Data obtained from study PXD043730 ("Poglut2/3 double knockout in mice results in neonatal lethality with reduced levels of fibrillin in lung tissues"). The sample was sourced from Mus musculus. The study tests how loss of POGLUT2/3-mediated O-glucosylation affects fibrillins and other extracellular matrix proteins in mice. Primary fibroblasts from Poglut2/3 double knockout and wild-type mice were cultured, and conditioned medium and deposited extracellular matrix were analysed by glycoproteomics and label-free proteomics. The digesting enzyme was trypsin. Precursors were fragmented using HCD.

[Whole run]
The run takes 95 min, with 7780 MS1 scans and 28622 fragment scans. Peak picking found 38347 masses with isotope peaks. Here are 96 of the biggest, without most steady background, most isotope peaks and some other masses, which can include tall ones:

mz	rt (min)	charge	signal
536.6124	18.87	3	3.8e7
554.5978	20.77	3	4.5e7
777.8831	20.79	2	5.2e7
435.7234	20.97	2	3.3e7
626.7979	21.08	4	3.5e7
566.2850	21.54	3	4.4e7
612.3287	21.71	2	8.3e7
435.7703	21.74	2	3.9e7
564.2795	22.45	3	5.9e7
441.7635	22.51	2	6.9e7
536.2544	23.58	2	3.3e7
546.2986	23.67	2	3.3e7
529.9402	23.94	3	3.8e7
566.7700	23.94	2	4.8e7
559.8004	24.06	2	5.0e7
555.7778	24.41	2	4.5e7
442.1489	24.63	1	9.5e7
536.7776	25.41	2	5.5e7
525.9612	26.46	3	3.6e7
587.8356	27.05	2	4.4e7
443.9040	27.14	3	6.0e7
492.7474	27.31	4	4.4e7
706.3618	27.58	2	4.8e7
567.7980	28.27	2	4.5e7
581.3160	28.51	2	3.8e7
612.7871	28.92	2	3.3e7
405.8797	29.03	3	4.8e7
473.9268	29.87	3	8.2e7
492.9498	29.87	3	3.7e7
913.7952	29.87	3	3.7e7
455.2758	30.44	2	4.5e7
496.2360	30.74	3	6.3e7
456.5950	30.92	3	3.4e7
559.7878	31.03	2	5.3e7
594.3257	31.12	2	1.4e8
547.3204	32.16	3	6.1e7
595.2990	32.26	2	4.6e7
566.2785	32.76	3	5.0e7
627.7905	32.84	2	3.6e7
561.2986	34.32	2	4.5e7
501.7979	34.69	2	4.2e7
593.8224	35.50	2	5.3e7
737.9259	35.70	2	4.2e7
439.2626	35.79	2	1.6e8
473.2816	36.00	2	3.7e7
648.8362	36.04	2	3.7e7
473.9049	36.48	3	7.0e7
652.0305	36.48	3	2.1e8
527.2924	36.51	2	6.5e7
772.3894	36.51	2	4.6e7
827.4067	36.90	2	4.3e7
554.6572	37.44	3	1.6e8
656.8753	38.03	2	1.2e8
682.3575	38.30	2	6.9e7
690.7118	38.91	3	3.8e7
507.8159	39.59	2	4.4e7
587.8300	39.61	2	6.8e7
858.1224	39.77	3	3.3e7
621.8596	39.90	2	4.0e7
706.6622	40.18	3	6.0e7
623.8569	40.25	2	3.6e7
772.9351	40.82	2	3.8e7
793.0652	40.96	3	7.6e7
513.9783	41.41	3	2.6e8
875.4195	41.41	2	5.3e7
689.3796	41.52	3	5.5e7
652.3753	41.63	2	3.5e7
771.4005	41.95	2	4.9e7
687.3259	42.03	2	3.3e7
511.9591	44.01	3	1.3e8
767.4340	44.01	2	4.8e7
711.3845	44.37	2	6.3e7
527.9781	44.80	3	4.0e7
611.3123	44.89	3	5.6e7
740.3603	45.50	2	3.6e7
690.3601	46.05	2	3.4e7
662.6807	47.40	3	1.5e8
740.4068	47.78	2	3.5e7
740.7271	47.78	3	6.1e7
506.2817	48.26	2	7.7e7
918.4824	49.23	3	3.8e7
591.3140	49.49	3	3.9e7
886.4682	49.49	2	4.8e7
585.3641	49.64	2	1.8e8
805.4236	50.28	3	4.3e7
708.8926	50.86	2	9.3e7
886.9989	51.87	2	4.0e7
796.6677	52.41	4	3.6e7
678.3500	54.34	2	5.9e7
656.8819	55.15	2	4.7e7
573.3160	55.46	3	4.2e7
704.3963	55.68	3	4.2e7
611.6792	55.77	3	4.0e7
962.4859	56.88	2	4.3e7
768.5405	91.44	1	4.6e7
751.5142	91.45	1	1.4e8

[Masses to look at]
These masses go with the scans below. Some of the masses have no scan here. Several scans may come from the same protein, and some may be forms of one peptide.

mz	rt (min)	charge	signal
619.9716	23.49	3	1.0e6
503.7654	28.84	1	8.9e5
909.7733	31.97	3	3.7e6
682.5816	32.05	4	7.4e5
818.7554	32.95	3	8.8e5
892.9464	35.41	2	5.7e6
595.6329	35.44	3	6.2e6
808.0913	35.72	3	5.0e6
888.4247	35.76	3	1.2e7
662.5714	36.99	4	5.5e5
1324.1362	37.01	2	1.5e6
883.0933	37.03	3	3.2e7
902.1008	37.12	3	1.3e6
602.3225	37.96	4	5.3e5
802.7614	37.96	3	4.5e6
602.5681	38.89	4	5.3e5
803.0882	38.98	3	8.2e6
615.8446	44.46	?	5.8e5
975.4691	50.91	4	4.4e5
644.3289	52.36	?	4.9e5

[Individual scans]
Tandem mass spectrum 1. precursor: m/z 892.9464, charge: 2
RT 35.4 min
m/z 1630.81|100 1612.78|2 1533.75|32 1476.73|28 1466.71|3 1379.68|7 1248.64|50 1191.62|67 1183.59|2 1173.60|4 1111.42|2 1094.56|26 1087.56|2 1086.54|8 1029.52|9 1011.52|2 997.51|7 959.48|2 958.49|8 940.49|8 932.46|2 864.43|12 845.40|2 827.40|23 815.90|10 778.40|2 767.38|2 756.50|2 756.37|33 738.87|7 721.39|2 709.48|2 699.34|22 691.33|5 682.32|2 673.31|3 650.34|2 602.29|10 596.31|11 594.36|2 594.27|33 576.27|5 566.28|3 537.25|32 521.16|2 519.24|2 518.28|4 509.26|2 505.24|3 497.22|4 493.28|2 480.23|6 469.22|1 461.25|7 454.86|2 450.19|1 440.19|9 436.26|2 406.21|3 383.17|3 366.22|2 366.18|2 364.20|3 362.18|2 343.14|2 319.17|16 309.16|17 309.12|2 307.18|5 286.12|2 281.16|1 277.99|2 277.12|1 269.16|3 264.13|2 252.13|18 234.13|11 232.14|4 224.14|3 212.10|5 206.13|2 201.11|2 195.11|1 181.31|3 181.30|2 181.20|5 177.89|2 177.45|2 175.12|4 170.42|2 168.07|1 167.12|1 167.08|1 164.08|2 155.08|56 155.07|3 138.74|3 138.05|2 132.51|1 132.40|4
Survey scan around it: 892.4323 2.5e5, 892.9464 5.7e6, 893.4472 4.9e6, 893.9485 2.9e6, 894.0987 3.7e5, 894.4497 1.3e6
Candidate: GPPGPMGPPGLAGPPGESGR [99%]
Source protein: Collagen alpha-1(I) chain (Col1a1, P11087)
Assigned peaks: {"b2+": 155.08, "PP-CO internal": 167.12, "y1+": 175.12, "PP internal": 195.11, "a3+": 224.14, "y2+": 232.14, "b3-H2O+": 234.13, "b3+": 252.13, "a4+": 281.16, "GPM internal": 286.12, "b4+": 309.16, "y3+": 319.17, "GPMG internal": 343.14, "PGPM internal": 383.17, "b5+": 406.21, "PPGLA internal": 436.26, "PGPMG internal": 440.19, "PPGPM internal": 480.23, "y5+": 505.24, "a6+": 509.26, "b6-H2O+": 519.24, "b6+": 537.25, "b7-H2O+": 576.27, "b7+": 594.27, "y13++": 596.31, "y6+": 602.29, "b8-H2O+": 673.31, "y7-NH3+": 682.32, "b8+": 691.33, "y7+": 699.34, "y16++": 738.87, "y8+": 756.37, "y17++": 767.38, "y18++": 815.90, "y9+": 827.40, "b10+": 845.40, "y19++": 864.43, "y10+": 940.49, "b11+": 958.49, "y11+": 997.51, "b12+": 1029.52, "b13+": 1086.54, "y12+": 1094.56, "y13-H2O+": 1173.60, "b14+": 1183.59, "y13+": 1191.62, "y14+": 1248.64, "y15+": 1379.68, "b17+": 1466.71, "y16+": 1476.73, "y17+": 1533.75, "y18+": 1630.81}

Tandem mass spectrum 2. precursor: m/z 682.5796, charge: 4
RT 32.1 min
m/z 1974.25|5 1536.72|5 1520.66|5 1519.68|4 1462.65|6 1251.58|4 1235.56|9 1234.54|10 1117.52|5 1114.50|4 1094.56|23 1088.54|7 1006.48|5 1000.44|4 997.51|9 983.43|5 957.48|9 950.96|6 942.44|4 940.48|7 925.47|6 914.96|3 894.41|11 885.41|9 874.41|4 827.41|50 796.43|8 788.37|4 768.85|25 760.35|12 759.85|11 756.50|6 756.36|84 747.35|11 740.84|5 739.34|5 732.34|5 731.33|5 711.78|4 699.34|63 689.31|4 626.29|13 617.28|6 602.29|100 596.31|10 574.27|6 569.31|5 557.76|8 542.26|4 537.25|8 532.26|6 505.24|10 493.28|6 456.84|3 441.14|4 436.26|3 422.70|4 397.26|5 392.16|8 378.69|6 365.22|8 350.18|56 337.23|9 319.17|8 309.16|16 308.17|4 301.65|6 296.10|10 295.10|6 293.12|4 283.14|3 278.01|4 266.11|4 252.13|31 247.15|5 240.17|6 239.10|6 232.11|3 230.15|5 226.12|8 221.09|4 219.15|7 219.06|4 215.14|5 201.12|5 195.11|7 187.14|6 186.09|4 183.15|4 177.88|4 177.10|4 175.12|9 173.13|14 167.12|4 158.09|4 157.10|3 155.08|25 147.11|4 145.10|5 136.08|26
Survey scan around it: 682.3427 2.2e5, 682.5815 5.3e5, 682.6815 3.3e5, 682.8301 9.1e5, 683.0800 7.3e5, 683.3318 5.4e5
Relative to scan 1, the neutral mass is about 942.41 Da heavier. The peaks in common include that scan's y6+, y7+, y8+, y9+, y10+, y11+, y12+ and y13++. Shifted by that mass: scan 1's b4+ to 1251.58 (b14+ here), b7+ to 1536.72 (b17+ here).
Candidate: QGPSGSSGERGPPGPMGPPGLAGPPGESGR [99%]
Source protein: Collagen alpha-1(I) chain (Col1a1, P11087)
Assigned peaks: {"GP internal": 155.08, "a2+": 158.09, "PP-CO internal": 167.12, "y1+": 175.12, "b2+": 186.09, "PP internal": 195.11, "AGP internal": 226.12, "GPP internal": 252.13, "b3-NH3+": 266.11, "b3+": 283.14, "y6++": 301.65, "GPPG internal": 309.16, "y3+": 319.17, "y7++": 350.18, "PPGL internal": 365.22, "y8++": 378.69, "PPGLA internal": 436.26, "PPGLAG internal": 493.28, "y5+": 505.24, "PPGPMG internal": 537.25, "y13++": 596.31, "y6+": 602.29, "b14-H2O++": 617.28, "b14++": 626.29, "y7+": 699.34, "b16-H2O++": 731.33, "y8-NH3+": 739.34, "y8+": 756.36, "b17-H2O++": 759.85, "b17-H2O++ isotope": 760.35, "b17++": 768.85, "y9+": 827.41, "b20-H2O++": 885.41, "b20++": 894.41, "y10+": 940.48, "b21-NH3++": 942.44, "b21++": 950.96, "b11-NH3+": 983.43, "y11+": 997.51, "b11+": 1000.44, "b23-NH3++": 1006.48, "y12+": 1094.56, "b14-NH3+": 1234.54, "b14+": 1251.58, "b16-NH3+": 1462.65, "b17-NH3+": 1519.68, "b17+": 1536.72}

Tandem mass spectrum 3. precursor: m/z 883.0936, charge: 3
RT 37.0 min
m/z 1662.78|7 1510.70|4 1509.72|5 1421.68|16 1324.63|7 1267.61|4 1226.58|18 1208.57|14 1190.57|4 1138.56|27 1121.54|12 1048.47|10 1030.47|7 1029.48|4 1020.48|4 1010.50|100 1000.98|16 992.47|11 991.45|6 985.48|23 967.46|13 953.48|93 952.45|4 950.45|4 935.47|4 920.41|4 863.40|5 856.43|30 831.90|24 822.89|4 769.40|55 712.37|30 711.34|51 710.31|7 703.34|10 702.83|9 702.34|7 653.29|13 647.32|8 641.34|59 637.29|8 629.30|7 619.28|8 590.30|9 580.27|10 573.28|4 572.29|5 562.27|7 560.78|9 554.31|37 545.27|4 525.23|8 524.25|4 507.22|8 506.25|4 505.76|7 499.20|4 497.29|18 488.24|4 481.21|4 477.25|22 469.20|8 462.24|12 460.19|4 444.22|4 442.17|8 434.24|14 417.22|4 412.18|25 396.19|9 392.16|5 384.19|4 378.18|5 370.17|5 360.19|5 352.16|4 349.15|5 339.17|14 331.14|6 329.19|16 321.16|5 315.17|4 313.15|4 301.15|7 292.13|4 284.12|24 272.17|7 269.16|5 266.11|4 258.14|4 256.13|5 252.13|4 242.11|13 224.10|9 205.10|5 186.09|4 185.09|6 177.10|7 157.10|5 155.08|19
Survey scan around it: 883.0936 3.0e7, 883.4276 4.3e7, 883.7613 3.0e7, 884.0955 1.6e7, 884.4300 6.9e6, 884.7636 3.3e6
Candidate: GFSGLQGPPGSPGSPGEQGPSGASGPAGPR [99%]
Source protein: Collagen alpha-1(I) chain (Col1a1, P11087)
Assigned peaks: {"GP internal": 155.08, "SP-CO internal": 157.10, "a2+": 177.10, "SP internal": 185.09, "QG internal": 186.09, "b2+": 205.10, "PGS-H2O internal": 224.10, "PGS internal": 242.11, "GPP internal": 252.13, "SGL internal": 258.14, "PGE-H2O internal": 266.11, "y2+": 272.17, "PGE internal": 284.12, "b3+": 292.13, "PSGA internal": 313.15, "a4+": 321.16, "y3+": 329.19, "b4-H2O+": 331.14, "PPGS internal": 339.17, "b4+": 349.15, "QGPS internal": 370.17, "PGSPG internal": 396.19, "PGEQ internal": 412.18, "a5+": 434.24, "b5-H2O+": 444.22, "b5+": 462.24, "PGEQG internal": 469.20, "y11++": 477.25, "y5+": 497.29, "y12++": 505.76, "PGSPGE internal": 525.23, "y6+": 554.31, "y13-H2O++": 560.78, "b6-H2O+": 572.29, "b6-NH3+": 573.28, "b6+": 590.30, "b7-H2O+": 629.30, "y7+": 641.34, "b7+": 647.32, "y16-H2O++": 702.34, "y16-NH3++": 702.83, "y16-NH3++ isotope": 703.34, "y16++": 711.34, "y8+": 712.37, "y9+": 769.40, "y19-H2O++": 822.89, "y19++": 831.90, "y10+": 856.43, "y11-H2O+": 935.47, "y22++": 952.45, "y11+": 953.48, "b11-H2O+": 967.46, "b11+": 985.48, "y23++": 1000.98, "y12+": 1010.50, "y24-H2O++": 1020.48, "y24++": 1029.48, "b13-H2O+": 1121.54, "y13+": 1138.56, "b14-H2O+": 1208.57, "b14+": 1226.58, "y14+": 1267.61, "y15+": 1324.63, "y16+": 1421.68, "b17+": 1509.72, "y19+": 1662.78}

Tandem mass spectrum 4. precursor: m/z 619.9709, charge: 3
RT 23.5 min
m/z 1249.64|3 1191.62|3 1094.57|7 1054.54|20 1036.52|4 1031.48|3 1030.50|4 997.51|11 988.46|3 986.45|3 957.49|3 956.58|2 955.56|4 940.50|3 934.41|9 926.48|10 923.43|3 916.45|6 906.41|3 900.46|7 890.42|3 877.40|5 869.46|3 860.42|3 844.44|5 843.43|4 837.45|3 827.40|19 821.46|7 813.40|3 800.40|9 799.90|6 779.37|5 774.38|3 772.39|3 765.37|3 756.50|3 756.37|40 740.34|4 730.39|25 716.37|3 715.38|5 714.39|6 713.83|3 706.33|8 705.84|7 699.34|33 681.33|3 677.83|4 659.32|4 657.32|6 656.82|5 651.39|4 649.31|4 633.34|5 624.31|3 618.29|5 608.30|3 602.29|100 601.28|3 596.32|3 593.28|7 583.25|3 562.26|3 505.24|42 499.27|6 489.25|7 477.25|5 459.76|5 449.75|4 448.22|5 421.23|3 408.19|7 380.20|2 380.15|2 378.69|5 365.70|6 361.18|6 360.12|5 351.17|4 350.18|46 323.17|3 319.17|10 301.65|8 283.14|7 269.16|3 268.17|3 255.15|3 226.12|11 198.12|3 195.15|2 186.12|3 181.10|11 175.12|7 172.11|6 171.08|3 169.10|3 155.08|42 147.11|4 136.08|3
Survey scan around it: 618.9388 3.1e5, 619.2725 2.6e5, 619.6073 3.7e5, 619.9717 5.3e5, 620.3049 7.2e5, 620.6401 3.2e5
Compared with scan 1, this peptide measures about 73.01 Da heavier. Recurring here: scan 1's y7+, y8+, y9+, y10+, y11+, y12+, y13+ and y13++.
Candidate: (+57.02)-GPP(+15.99)GPMGPPGLAGPPGESGR [50%]; else (+57.02)-GPPGPM(+15.99)GPPGLAGPPGESGR [10%]
The peaks do not settle the modification site.
Source protein: Collagen alpha-1(I) chain (Col1a1, P11087), if the peptide is right
Assigned peaks (first sequence): {"GP internal": 155.08, "P(+15.99)G internal": 171.08, "y1+": 175.12, "AGP internal": 226.12, "PGL internal": 268.17, "y6++": 301.65, "y3+": 319.17, "AGPP internal": 323.17, "y7++": 350.18, "y8++": 378.69, "y4+": 448.22, "y11++": 499.27, "y5+": 505.24, "y13++": 596.32, "y6+": 602.29, "y7-H2O+": 681.33, "y7+": 699.34, "y8+": 756.37, "y9+": 827.40, "y10+": 940.50, "y11+": 997.51, "y12+": 1094.57, "y13+": 1191.62}

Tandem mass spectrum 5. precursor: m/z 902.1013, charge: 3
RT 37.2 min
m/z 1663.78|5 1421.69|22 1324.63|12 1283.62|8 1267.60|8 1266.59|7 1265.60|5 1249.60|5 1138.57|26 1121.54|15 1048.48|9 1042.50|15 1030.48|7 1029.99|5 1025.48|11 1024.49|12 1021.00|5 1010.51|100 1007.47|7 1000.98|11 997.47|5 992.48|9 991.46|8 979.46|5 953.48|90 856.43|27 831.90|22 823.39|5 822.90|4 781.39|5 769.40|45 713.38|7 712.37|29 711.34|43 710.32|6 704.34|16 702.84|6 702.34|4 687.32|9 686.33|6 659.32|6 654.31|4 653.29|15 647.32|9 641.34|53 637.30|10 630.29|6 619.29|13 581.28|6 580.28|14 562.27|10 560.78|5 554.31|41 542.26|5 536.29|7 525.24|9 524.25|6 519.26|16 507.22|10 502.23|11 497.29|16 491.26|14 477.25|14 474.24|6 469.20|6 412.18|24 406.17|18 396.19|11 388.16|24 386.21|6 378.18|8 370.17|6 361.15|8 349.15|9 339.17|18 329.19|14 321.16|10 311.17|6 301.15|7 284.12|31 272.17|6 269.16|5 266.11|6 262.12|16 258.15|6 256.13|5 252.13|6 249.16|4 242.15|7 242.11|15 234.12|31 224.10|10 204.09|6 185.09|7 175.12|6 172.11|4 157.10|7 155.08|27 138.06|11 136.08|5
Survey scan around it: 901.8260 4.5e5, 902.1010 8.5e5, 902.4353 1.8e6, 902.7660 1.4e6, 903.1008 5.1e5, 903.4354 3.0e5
Candidate: (+57.02)-GFSGLQGPPGSPGSPGEQGPSGASGPAGPR [50%]
Source protein: Collagen alpha-1(I) chain (Col1a1, P11087), if the peptide is right
Assigned peaks: {"GP internal": 155.08, "SP-CO internal": 157.10, "y1+": 175.12, "SP internal": 185.09, "PGS-H2O internal": 224.10, "a2+": 234.12, "PGS internal": 242.11, "LQ internal": 242.15, "GPP internal": 252.13, "SGL internal": 258.15, "b2+": 262.12, "PGE-H2O internal": 266.11, "y2+": 272.17, "PGE internal": 284.12, "a3+": 321.16, "y3+": 329.19, "PPGS internal": 339.17, "b3+": 349.15, "QGPS internal": 370.17, "a4+": 378.18, "SGLQ internal": 386.21, "b4-H2O+": 388.16, "PGSPG internal": 396.19, "b4+": 406.17, "PGEQ internal": 412.18, "PGEQG internal": 469.20, "a5+": 491.26, "y5+": 497.29, "b5+": 519.26, "PGSPGE internal": 525.24, "y6+": 554.31, "y13-H2O++": 560.78, "b6-NH3+": 630.29, "y7+": 641.34, "b6+": 647.32, "y15-NH3++": 654.31, "b7-H2O+": 686.33, "b7-NH3+": 687.32, "y16-H2O++": 702.34, "y16-H2O++ isotope": 702.84, "b7+": 704.34, "y16++": 711.34, "y8+": 712.37, "y9+": 769.40, "y19-H2O++": 822.90, "y19-NH3++": 823.39, "y19++": 831.90, "y10+": 856.43, "y11+": 953.48, "y23++": 1000.98, "y12+": 1010.51, "b11-H2O+": 1024.49, "b11+": 1042.50, "b12-H2O+": 1121.54, "y13+": 1138.57, "y14-H2O+": 1249.60, "b14-H2O+": 1265.60, "b14-NH3+": 1266.59, "y14+": 1267.60, "b14+": 1283.62, "y15+": 1324.63, "y16+": 1421.69}

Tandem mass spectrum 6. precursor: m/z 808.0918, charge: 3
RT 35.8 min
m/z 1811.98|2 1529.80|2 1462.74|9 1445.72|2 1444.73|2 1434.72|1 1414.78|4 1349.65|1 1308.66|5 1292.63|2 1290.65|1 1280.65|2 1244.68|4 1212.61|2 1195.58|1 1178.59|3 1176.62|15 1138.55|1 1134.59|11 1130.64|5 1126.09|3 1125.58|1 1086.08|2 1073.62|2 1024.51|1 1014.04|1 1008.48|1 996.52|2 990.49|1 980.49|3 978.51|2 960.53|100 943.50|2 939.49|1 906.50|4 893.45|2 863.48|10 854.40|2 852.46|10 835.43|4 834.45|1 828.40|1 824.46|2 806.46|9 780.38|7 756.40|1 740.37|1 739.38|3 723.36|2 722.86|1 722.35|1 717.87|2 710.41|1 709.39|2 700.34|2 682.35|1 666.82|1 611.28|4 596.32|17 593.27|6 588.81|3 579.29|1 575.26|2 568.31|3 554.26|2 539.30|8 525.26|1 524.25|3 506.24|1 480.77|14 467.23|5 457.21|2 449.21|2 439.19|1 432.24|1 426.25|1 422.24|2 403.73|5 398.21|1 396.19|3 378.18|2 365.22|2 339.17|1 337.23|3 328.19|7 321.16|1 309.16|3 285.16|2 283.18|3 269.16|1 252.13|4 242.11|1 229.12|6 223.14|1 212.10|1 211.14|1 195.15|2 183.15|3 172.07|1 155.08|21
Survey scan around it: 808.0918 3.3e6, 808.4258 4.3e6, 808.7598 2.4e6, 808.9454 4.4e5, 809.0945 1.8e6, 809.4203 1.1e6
Candidate: GPPGSAGSPGKDGLNGLPGPIGPP(+15.99)GPR [45%]; else GPPGSAGSPGKDGLNGLPGPIGP(+15.99)PGPR [40%]
The peaks do not settle the modification site.
Source protein: Collagen alpha-1(I) chain (Col1a1, P11087)
Assigned peaks (first sequence): {"b2+": 155.08, "NG internal": 172.07, "LP-CO internal": 183.15, "LP internal": 211.14, "PGS internal": 242.11, "b3+": 252.13, "PGK internal": 283.18, "GLN internal": 285.16, "b4+": 309.16, "PPGS internal": 339.17, "LPGP internal": 365.22, "b5-H2O+": 378.18, "b5+": 396.19, "PGKD internal": 398.21, "y8++": 403.73, "PGPIG internal": 422.24, "y9++": 432.24, "b6-H2O+": 449.21, "PGSAGS internal": 457.21, "b6+": 467.23, "y10++": 480.77, "b7-H2O+": 506.24, "b7+": 524.25, "y5+": 539.30, "PGKDGL internal": 568.31, "y6-NH3+": 579.29, "b8-H2O+": 593.27, "y6+": 596.32, "b8+": 611.28, "b16-NH3++": 666.82, "y7+": 709.39, "b17-H2O++": 722.86, "b17-NH3++": 723.36, "y16-H2O++": 756.40, "y8+": 806.46, "y9+": 863.48, "b11+": 893.45, "y19++": 906.50, "y10-NH3+": 943.50, "y10+": 960.53, "y21++": 978.51, "b12+": 1008.48, "y22++": 1014.04, "y11+": 1073.62, "y24++": 1086.08, "y25-H2O++": 1125.58, "y25-NH3++": 1126.09, "y12+": 1130.64, "y25++": 1134.59, "b14+": 1178.59, "y13+": 1244.68, "b15+": 1292.63, "b16+": 1349.65, "y15+": 1414.78, "b17-H2O+": 1444.73, "b17-NH3+": 1445.72, "b17+": 1462.74, "y16+": 1529.80, "y19+": 1811.98}

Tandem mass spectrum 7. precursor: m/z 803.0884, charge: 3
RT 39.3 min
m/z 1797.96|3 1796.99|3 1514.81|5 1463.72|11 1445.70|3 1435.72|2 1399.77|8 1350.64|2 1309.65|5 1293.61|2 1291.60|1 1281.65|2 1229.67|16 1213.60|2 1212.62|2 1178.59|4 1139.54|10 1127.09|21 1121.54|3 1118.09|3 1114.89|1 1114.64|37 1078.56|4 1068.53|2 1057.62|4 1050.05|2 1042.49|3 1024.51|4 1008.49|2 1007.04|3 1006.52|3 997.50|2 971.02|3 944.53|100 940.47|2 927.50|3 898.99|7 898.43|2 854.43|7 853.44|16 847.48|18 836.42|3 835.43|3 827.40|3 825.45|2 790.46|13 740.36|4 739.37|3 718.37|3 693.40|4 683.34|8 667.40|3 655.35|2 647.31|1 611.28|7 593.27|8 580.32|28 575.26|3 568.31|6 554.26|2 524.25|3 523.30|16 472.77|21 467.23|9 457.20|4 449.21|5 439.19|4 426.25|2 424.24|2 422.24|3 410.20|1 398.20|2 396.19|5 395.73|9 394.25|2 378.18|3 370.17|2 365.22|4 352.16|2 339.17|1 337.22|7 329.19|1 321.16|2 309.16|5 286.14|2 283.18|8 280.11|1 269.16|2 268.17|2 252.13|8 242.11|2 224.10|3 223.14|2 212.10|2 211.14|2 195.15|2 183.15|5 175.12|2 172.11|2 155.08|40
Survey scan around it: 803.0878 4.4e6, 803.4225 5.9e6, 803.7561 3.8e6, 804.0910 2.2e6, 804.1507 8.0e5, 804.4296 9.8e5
Candidate: GPPGSAGSPGKDGLN(+0.98)GLPGPIGPPGPR [99%]
Source protein: Collagen alpha-1(I) chain (Col1a1, P11087)
Assigned peaks: {"b2+": 155.08, "y1+": 175.12, "LP-CO internal": 183.15, "LP internal": 211.14, "PGS-H2O internal": 224.10, "PGS internal": 242.11, "b3+": 252.13, "GLP internal": 268.17, "PGK internal": 283.18, "DGL internal": 286.14, "b4+": 309.16, "y3+": 329.19, "PPGS internal": 339.17, "LPGP internal": 365.22, "PGSAG internal": 370.17, "b5-H2O+": 378.18, "y8++": 395.73, "b5+": 396.19, "PGKD internal": 398.20, "PPGSA internal": 410.20, "PGPIG internal": 422.24, "y9++": 424.24, "y4+": 426.25, "b6-H2O+": 449.21, "PGSAGS internal": 457.20, "b6+": 467.23, "y10++": 472.77, "y5+": 523.30, "b7+": 524.25, "PGKDGL internal": 568.31, "y6+": 580.32, "b8-H2O+": 593.27, "b8+": 611.28, "b15++": 647.31, "y7+": 693.40, "y8+": 790.46, "y9+": 847.48, "y19++": 898.99, "y10-NH3+": 927.50, "y10+": 944.53, "y21++": 971.02, "y23++": 1050.05, "y11+": 1057.62, "y24++": 1078.56, "y12+": 1114.64, "y25-H2O++": 1118.09, "y25++": 1127.09, "b14+": 1178.59, "y13+": 1229.67, "b15+": 1293.61, "b16+": 1350.64, "y15+": 1399.77, "a17+": 1435.72, "b17-H2O+": 1445.70, "b17+": 1463.72, "y16+": 1514.81}

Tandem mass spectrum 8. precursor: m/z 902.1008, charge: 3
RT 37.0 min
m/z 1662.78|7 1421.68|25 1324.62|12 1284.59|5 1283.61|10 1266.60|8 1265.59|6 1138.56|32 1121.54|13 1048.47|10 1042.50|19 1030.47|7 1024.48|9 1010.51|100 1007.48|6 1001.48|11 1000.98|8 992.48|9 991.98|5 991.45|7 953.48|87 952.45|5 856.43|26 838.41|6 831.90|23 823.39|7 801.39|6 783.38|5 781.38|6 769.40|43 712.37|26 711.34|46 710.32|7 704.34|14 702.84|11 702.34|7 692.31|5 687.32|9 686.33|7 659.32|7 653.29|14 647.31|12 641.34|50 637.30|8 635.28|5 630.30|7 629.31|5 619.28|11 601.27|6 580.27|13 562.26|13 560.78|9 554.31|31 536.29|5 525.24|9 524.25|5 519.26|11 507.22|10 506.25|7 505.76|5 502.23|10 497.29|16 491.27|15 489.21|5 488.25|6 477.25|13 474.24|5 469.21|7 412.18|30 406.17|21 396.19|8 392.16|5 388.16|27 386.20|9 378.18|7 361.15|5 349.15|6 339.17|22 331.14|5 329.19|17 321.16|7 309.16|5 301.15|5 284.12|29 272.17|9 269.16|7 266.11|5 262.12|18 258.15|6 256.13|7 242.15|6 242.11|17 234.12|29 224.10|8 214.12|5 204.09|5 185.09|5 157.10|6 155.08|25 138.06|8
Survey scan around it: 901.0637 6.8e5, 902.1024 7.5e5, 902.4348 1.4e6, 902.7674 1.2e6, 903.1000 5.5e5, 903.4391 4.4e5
Compared with scan 3, the neutral mass is about 57.02 Da heavier. The peaks in common include scan 3's y13+, y15+, y16+, y16++, y19+, y19++, y22++ and y23++. Moved by the same mass: that scan's b2+ to 262.12, b3+ to 349.15, b4+ to 406.17, b5+ to 519.26, b6+ to 647.31.
Candidate: (+57.02)-GFSGLQGPPGSPGSPGEQGPSGASGPAGPR [55%]
Source protein: Collagen alpha-1(I) chain (Col1a1, P11087), if the peptide is right
Assigned peaks: {"GP internal": 155.08, "SP-CO internal": 157.10, "SP internal": 185.09, "PGS-H2O internal": 224.10, "a2+": 234.12, "PGS internal": 242.11, "LQ internal": 242.15, "SGL internal": 258.15, "b2+": 262.12, "PGE-H2O internal": 266.11, "y2+": 272.17, "PGE internal": 284.12, "GPPG internal": 309.16, "a3+": 321.16, "y3+": 329.19, "b3-H2O+": 331.14, "PPGS internal": 339.17, "b3+": 349.15, "a4+": 378.18, "SGLQ internal": 386.20, "b4-H2O+": 388.16, "PGSPG internal": 396.19, "b4+": 406.17, "PGEQ internal": 412.18, "PGEQG internal": 469.21, "y11++": 477.25, "a5+": 491.27, "y5+": 497.29, "y12++": 505.76, "b5+": 519.26, "PGSPGE internal": 525.24, "y6+": 554.31, "y13-H2O++": 560.78, "b6-H2O+": 629.31, "b6-NH3+": 630.30, "y7+": 641.34, "b6+": 647.31, "b7-H2O+": 686.33, "b7-NH3+": 687.32, "y16-H2O++": 702.34, "y16-NH3++": 702.84, "b7+": 704.34, "y16++": 711.34, "y8+": 712.37, "y9+": 769.40, "b8+": 801.39, "y19-NH3++": 823.39, "y19++": 831.90, "y10-H2O+": 838.41, "y10+": 856.43, "y22++": 952.45, "y11+": 953.48, "y23-H2O++": 991.98, "y12-H2O+": 992.48, "y23++": 1000.98, "y23++ isotope": 1001.48, "y12+": 1010.51, "b11-H2O+": 1024.48, "b11+": 1042.50, "b12-H2O+": 1121.54, "y13+": 1138.56, "b14-H2O+": 1265.59, "b14-H2O+ isotope": 1266.60, "b14+": 1283.61, "y15+": 1324.62, "y16+": 1421.68, "y19+": 1662.78}

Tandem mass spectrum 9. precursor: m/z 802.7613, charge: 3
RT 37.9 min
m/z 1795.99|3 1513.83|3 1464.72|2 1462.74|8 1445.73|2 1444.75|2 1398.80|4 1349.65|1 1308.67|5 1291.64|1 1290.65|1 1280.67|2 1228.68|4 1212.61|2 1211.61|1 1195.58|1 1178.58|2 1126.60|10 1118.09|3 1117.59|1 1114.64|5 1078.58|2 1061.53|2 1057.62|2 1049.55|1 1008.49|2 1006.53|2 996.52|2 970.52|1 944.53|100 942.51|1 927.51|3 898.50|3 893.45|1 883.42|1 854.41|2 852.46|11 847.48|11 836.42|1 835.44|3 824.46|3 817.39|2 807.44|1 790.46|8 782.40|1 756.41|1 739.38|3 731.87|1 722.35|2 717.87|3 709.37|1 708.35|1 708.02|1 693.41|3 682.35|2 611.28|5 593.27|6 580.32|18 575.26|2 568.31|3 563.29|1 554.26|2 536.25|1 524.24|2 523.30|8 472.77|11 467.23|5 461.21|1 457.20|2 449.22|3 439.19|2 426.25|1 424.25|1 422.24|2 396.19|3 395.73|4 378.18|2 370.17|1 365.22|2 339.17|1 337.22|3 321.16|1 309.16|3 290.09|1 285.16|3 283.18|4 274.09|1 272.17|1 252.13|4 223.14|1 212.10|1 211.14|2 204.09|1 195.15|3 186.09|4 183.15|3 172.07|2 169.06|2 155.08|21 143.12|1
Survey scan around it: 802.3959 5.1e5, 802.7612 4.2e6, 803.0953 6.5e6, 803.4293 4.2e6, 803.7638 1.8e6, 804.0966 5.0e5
Relative to scan 7, the neutral mass is about 0.98 Da lighter. Recurring here: that scan's y8+, y8++, y9+, y9++, y10+, y10++, y11+ and y12+. Shifted by that mass: scan 7's b16+ to 1349.65, b17+ to 1462.74, y13+ to 1228.68, y15+ to 1398.80, y16+ to 1513.83.
Candidate: GPPGSAGSPGKDGLNGLPGPIGPPGPR [98%]
Source protein: Collagen alpha-1(I) chain (Col1a1, P11087)
Assigned peaks: {"b2+": 155.08, "NG internal": 172.07, "LP-CO internal": 183.15, "LP internal": 211.14, "b3+": 252.13, "y2+": 272.17, "PGK internal": 283.18, "GLN internal": 285.16, "b4+": 309.16, "PPGS internal": 339.17, "LPGP internal": 365.22, "PGSAG internal": 370.17, "b5-H2O+": 378.18, "y8++": 395.73, "b5+": 396.19, "PGPIG internal": 422.24, "y9++": 424.25, "y4+": 426.25, "b6-H2O+": 449.22, "PGSAGS internal": 457.20, "b6+": 467.23, "y10++": 472.77, "y5+": 523.30, "y6-NH3+": 563.29, "PGKDGL internal": 568.31, "y6+": 580.32, "b8-H2O+": 593.27, "b8+": 611.28, "y7+": 693.41, "b17++": 731.87, "y8+": 790.46, "y9+": 847.48, "b11+": 893.45, "y19++": 898.50, "y10-NH3+": 927.51, "y10+": 944.53, "y21++": 970.52, "b12+": 1008.49, "y23++": 1049.55, "y11+": 1057.62, "y12+": 1114.64, "y25-H2O++": 1117.59, "y25-NH3++": 1118.09, "y25++": 1126.60, "b14+": 1178.58, "y13+": 1228.68, "b16+": 1349.65, "y15+": 1398.80, "b17+": 1462.74, "y16+": 1513.83, "y19+": 1795.99}

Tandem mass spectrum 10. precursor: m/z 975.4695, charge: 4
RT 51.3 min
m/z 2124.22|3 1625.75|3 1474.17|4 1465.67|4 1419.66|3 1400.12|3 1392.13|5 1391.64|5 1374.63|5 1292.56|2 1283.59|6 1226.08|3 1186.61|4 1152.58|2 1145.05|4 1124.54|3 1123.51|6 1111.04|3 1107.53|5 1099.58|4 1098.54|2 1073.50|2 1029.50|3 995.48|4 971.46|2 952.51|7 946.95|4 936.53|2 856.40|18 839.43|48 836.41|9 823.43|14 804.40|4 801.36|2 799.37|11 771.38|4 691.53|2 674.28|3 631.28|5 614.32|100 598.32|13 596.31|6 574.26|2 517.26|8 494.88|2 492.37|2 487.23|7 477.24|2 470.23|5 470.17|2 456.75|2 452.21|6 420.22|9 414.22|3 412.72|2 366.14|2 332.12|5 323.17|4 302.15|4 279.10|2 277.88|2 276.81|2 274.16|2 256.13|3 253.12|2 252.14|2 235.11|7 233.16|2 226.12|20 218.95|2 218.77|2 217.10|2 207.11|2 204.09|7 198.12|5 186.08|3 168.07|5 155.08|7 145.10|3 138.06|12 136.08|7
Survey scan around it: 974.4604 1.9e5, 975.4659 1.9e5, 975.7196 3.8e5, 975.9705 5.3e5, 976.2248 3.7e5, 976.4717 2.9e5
Candidate: GRTGDSGPAGPP(+15.99)GPPGPPGP(+15.99)PGPPSGGYDFSFLPQPP(+15.99)QEK [15%]; else GRTGDSGPAGP(+15.99)PGPPGPPGPP(+15.99)GPPSGGYDFSFLPQPP(+15.99)QEK [10%]; else GRTGDSGPAGPPGPP(+15.99)GPPGP(+15.99)PGPPSGGYDFSFLPQPP(+15.99)QEK [5%]
The peaks do not settle the modification site.
Source protein: Collagen alpha-1(I) chain (Col1a1, P11087), if the peptide is right
Assigned peaks (first sequence): {"immonium Y": 136.08, "GP internal": 155.08, "PQ-CO internal": 198.12, "PQ internal": 226.12, "b5-H2O++": 235.11, "GPP internal": 252.14, "YD internal": 279.10, "PQP internal": 323.17, "y7++": 420.22, "b5+": 487.23, "y4+": 517.26, "b6+": 574.26, "y5-H2O+": 596.31, "y5+": 614.32, "b7+": 631.28, "a9+": 771.38, "b9+": 799.37, "y7+": 839.43, "b10+": 856.40, "b22++": 946.95, "y8+": 952.51, "b23++": 995.48, "y9+": 1099.58, "b26-NH3++": 1107.53, "b13+": 1123.51, "y10+": 1186.61, "b28++": 1226.08, "b29++": 1283.59, "b16+": 1374.63, "b31-H2O++": 1391.64, "b31-NH3++": 1392.13, "b32-NH3++": 1465.67, "b32++": 1474.17, "b19+": 1625.75}

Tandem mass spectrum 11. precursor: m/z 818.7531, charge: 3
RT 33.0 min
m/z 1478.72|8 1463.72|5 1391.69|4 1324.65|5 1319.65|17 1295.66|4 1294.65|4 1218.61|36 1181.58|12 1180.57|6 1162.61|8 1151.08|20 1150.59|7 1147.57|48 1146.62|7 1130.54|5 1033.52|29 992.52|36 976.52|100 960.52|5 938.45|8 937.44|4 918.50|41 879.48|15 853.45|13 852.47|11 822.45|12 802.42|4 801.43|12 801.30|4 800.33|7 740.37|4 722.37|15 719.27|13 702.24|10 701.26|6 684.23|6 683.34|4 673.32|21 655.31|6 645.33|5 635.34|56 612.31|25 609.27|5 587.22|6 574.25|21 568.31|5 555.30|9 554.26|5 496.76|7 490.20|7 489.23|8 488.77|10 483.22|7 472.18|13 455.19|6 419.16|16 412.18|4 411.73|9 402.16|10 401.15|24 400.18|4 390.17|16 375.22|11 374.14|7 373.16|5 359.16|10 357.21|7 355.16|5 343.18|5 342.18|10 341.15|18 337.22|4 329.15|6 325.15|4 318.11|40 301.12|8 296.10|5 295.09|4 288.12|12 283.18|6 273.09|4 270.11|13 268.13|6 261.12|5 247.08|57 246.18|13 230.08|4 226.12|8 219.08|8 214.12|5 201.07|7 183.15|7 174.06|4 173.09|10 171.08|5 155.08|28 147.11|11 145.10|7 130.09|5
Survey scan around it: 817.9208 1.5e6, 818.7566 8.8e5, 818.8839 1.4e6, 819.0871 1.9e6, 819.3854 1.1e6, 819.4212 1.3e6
Candidate: GPP(+15.99)GSAGSPGKDGLNGLPGPIGP(+15.99)P(+15.99)GPR [20%]; else GPP(+15.99)GSAGSPGKDGLNGLPGPIGPP(+15.99)GP(+15.99)R [20%]
The peaks do not settle the modification site.
Source protein: Collagen alpha-1(I) chain (Col1a1, P11087), if the peptide is right
Assigned peaks (first sequence): {"b2+": 155.08, "b3+": 268.13, "PGK internal": 283.18, "b4+": 325.15, "P(+15.99)GSA internal": 329.15, "GP(+15.99)P(+15.99)G internal": 341.15, "GLNG internal": 342.18, "PP(+15.99)GS internal": 355.16, "DGLN internal": 400.18, "y8++": 411.73, "b5+": 412.18, "b6+": 483.22, "y10++": 488.77, "y5+": 555.30, "PGKDGL internal": 568.31, "b8-H2O+": 609.27, "y6+": 612.31, "y8+": 822.45, "y9+": 879.48, "y10+": 976.52, "y12+": 1146.62, "y25++": 1150.59, "b17+": 1478.72}

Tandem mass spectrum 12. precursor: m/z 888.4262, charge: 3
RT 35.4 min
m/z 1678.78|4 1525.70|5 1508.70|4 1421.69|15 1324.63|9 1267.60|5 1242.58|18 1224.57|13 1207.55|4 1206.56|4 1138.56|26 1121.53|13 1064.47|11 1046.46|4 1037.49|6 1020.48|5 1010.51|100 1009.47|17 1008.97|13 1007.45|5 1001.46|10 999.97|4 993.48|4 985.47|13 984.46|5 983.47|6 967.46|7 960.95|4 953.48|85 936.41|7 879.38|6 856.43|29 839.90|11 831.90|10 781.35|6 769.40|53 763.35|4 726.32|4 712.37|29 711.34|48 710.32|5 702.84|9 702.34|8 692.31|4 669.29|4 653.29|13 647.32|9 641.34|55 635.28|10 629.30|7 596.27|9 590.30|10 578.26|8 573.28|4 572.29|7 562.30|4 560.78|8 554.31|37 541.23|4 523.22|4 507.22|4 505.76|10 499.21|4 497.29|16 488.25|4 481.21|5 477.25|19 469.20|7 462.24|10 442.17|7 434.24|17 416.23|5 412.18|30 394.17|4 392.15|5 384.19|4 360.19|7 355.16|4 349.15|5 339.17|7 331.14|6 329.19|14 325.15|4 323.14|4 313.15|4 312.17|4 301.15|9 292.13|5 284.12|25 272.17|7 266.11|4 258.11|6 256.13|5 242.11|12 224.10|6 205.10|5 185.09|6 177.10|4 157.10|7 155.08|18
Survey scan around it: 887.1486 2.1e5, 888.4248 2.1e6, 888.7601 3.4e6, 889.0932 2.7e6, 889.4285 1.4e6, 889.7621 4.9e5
Candidate: GFSGLQGPPGSP(+15.99)GSPGEQGPSGASGPAGPR [45%]; else GFSGLQGPP(+15.99)GSPGSPGEQGPSGASGPAGPR [25%]
The peaks do not settle the modification site.
Source protein: Collagen alpha-1(I) chain (Col1a1, P11087), if the peptide is right
Assigned peaks (first sequence): {"GP internal": 155.08, "SP-CO internal": 157.10, "a2+": 177.10, "SP internal": 185.09, "b2+": 205.10, "PGS-H2O internal": 224.10, "PGS internal": 242.11, "EQ internal": 258.11, "PGE-H2O internal": 266.11, "y2+": 272.17, "PGE internal": 284.12, "b3+": 292.13, "y3-NH3+": 312.17, "PSGA internal": 313.15, "y3+": 329.19, "b4-H2O+": 331.14, "PPGS internal": 339.17, "b4+": 349.15, "PGSP(+15.99) internal": 355.16, "PGEQ internal": 412.18, "a5+": 434.24, "b5+": 462.24, "PGEQG internal": 469.20, "y11++": 477.25, "y5+": 497.29, "y12++": 505.76, "P(+15.99)GSPGE internal": 541.23, "y6+": 554.31, "y13-H2O++": 560.78, "a6+": 562.30, "b6-H2O+": 572.29, "b6+": 590.30, "b7-H2O+": 629.30, "y7+": 641.34, "b7+": 647.32, "y16-H2O++": 702.34, "y16-NH3++": 702.84, "y16++": 711.34, "y8+": 712.37, "y9+": 769.40, "y19++": 839.90, "y10+": 856.43, "y11+": 953.48, "b11-H2O+": 967.46, "b11+": 985.47, "y12-NH3+": 993.48, "y23-H2O++": 999.97, "y23++": 1008.97, "y23++ isotope": 1009.47, "y12+": 1010.51, "y24++": 1037.49, "y13+": 1138.56, "b14-H2O+": 1224.57, "b14+": 1242.58, "y14+": 1267.60, "y15+": 1324.63, "y16+": 1421.69, "b17+": 1525.70, "y19+": 1678.78}

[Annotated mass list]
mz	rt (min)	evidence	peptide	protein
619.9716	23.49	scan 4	(+57.02)-GPP(+15.99)GPMGPPGLAGPPGESGR (uncertain)	Col1a1, if the peptide is right
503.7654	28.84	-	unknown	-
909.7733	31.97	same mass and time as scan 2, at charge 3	QGPSGSSGERGPPGPMGPPGLAGPPGESGR	Col1a1
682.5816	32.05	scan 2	QGPSGSSGERGPPGPMGPPGLAGPPGESGR	Col1a1
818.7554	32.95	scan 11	GPP(+15.99)GSAGSPGKDGLNGLPGPIGP(+15.99)P(+15.99)GPR (only a guess)	Col1a1, if the peptide is right
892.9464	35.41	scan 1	GPPGPMGPPGLAGPPGESGR	Col1a1
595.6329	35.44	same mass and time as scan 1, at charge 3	GPPGPMGPPGLAGPPGESGR	Col1a1
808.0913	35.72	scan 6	GPPGSAGSPGKDGLNGLPGPIGPP(+15.99)GPR (site uncertain)	Col1a1
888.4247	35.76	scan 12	GFSGLQGPPGSP(+15.99)GSPGEQGPSGASGPAGPR (only a guess)	Col1a1, if the peptide is right
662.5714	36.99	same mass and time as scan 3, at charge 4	GFSGLQGPPGSPGSPGEQGPSGASGPAGPR	Col1a1
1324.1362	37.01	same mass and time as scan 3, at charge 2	GFSGLQGPPGSPGSPGEQGPSGASGPAGPR	Col1a1
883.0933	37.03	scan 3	GFSGLQGPPGSPGSPGEQGPSGASGPAGPR	Col1a1
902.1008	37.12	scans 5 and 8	(+57.02)-GFSGLQGPPGSPGSPGEQGPSGASGPAGPR (uncertain)	Col1a1, if the peptide is right
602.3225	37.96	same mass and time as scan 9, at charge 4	GPPGSAGSPGKDGLNGLPGPIGPPGPR	Col1a1
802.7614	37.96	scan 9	GPPGSAGSPGKDGLNGLPGPIGPPGPR	Col1a1
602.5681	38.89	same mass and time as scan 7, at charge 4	GPPGSAGSPGKDGLN(+0.98)GLPGPIGPPGPR	Col1a1
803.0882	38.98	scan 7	GPPGSAGSPGKDGLN(+0.98)GLPGPIGPPGPR	Col1a1
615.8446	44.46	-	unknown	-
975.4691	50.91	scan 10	GRTGDSGPAGPP(+15.99)GPPGPPGP(+15.99)PGPPSGGYDFSFLPQPP(+15.99)QEK (only a guess)	Col1a1, if the peptide is right
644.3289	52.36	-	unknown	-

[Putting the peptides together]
- Scans 1, 2, 3, 6, 7 and 9: 4 peptides of Collagen alpha-1(I) chain (Col1a1, P11087). These scans cover residues 974-1003 and 1101-1157 of its 1453 residues. Scans 4, 5, 8, 10, 11 and 12 may belong here too.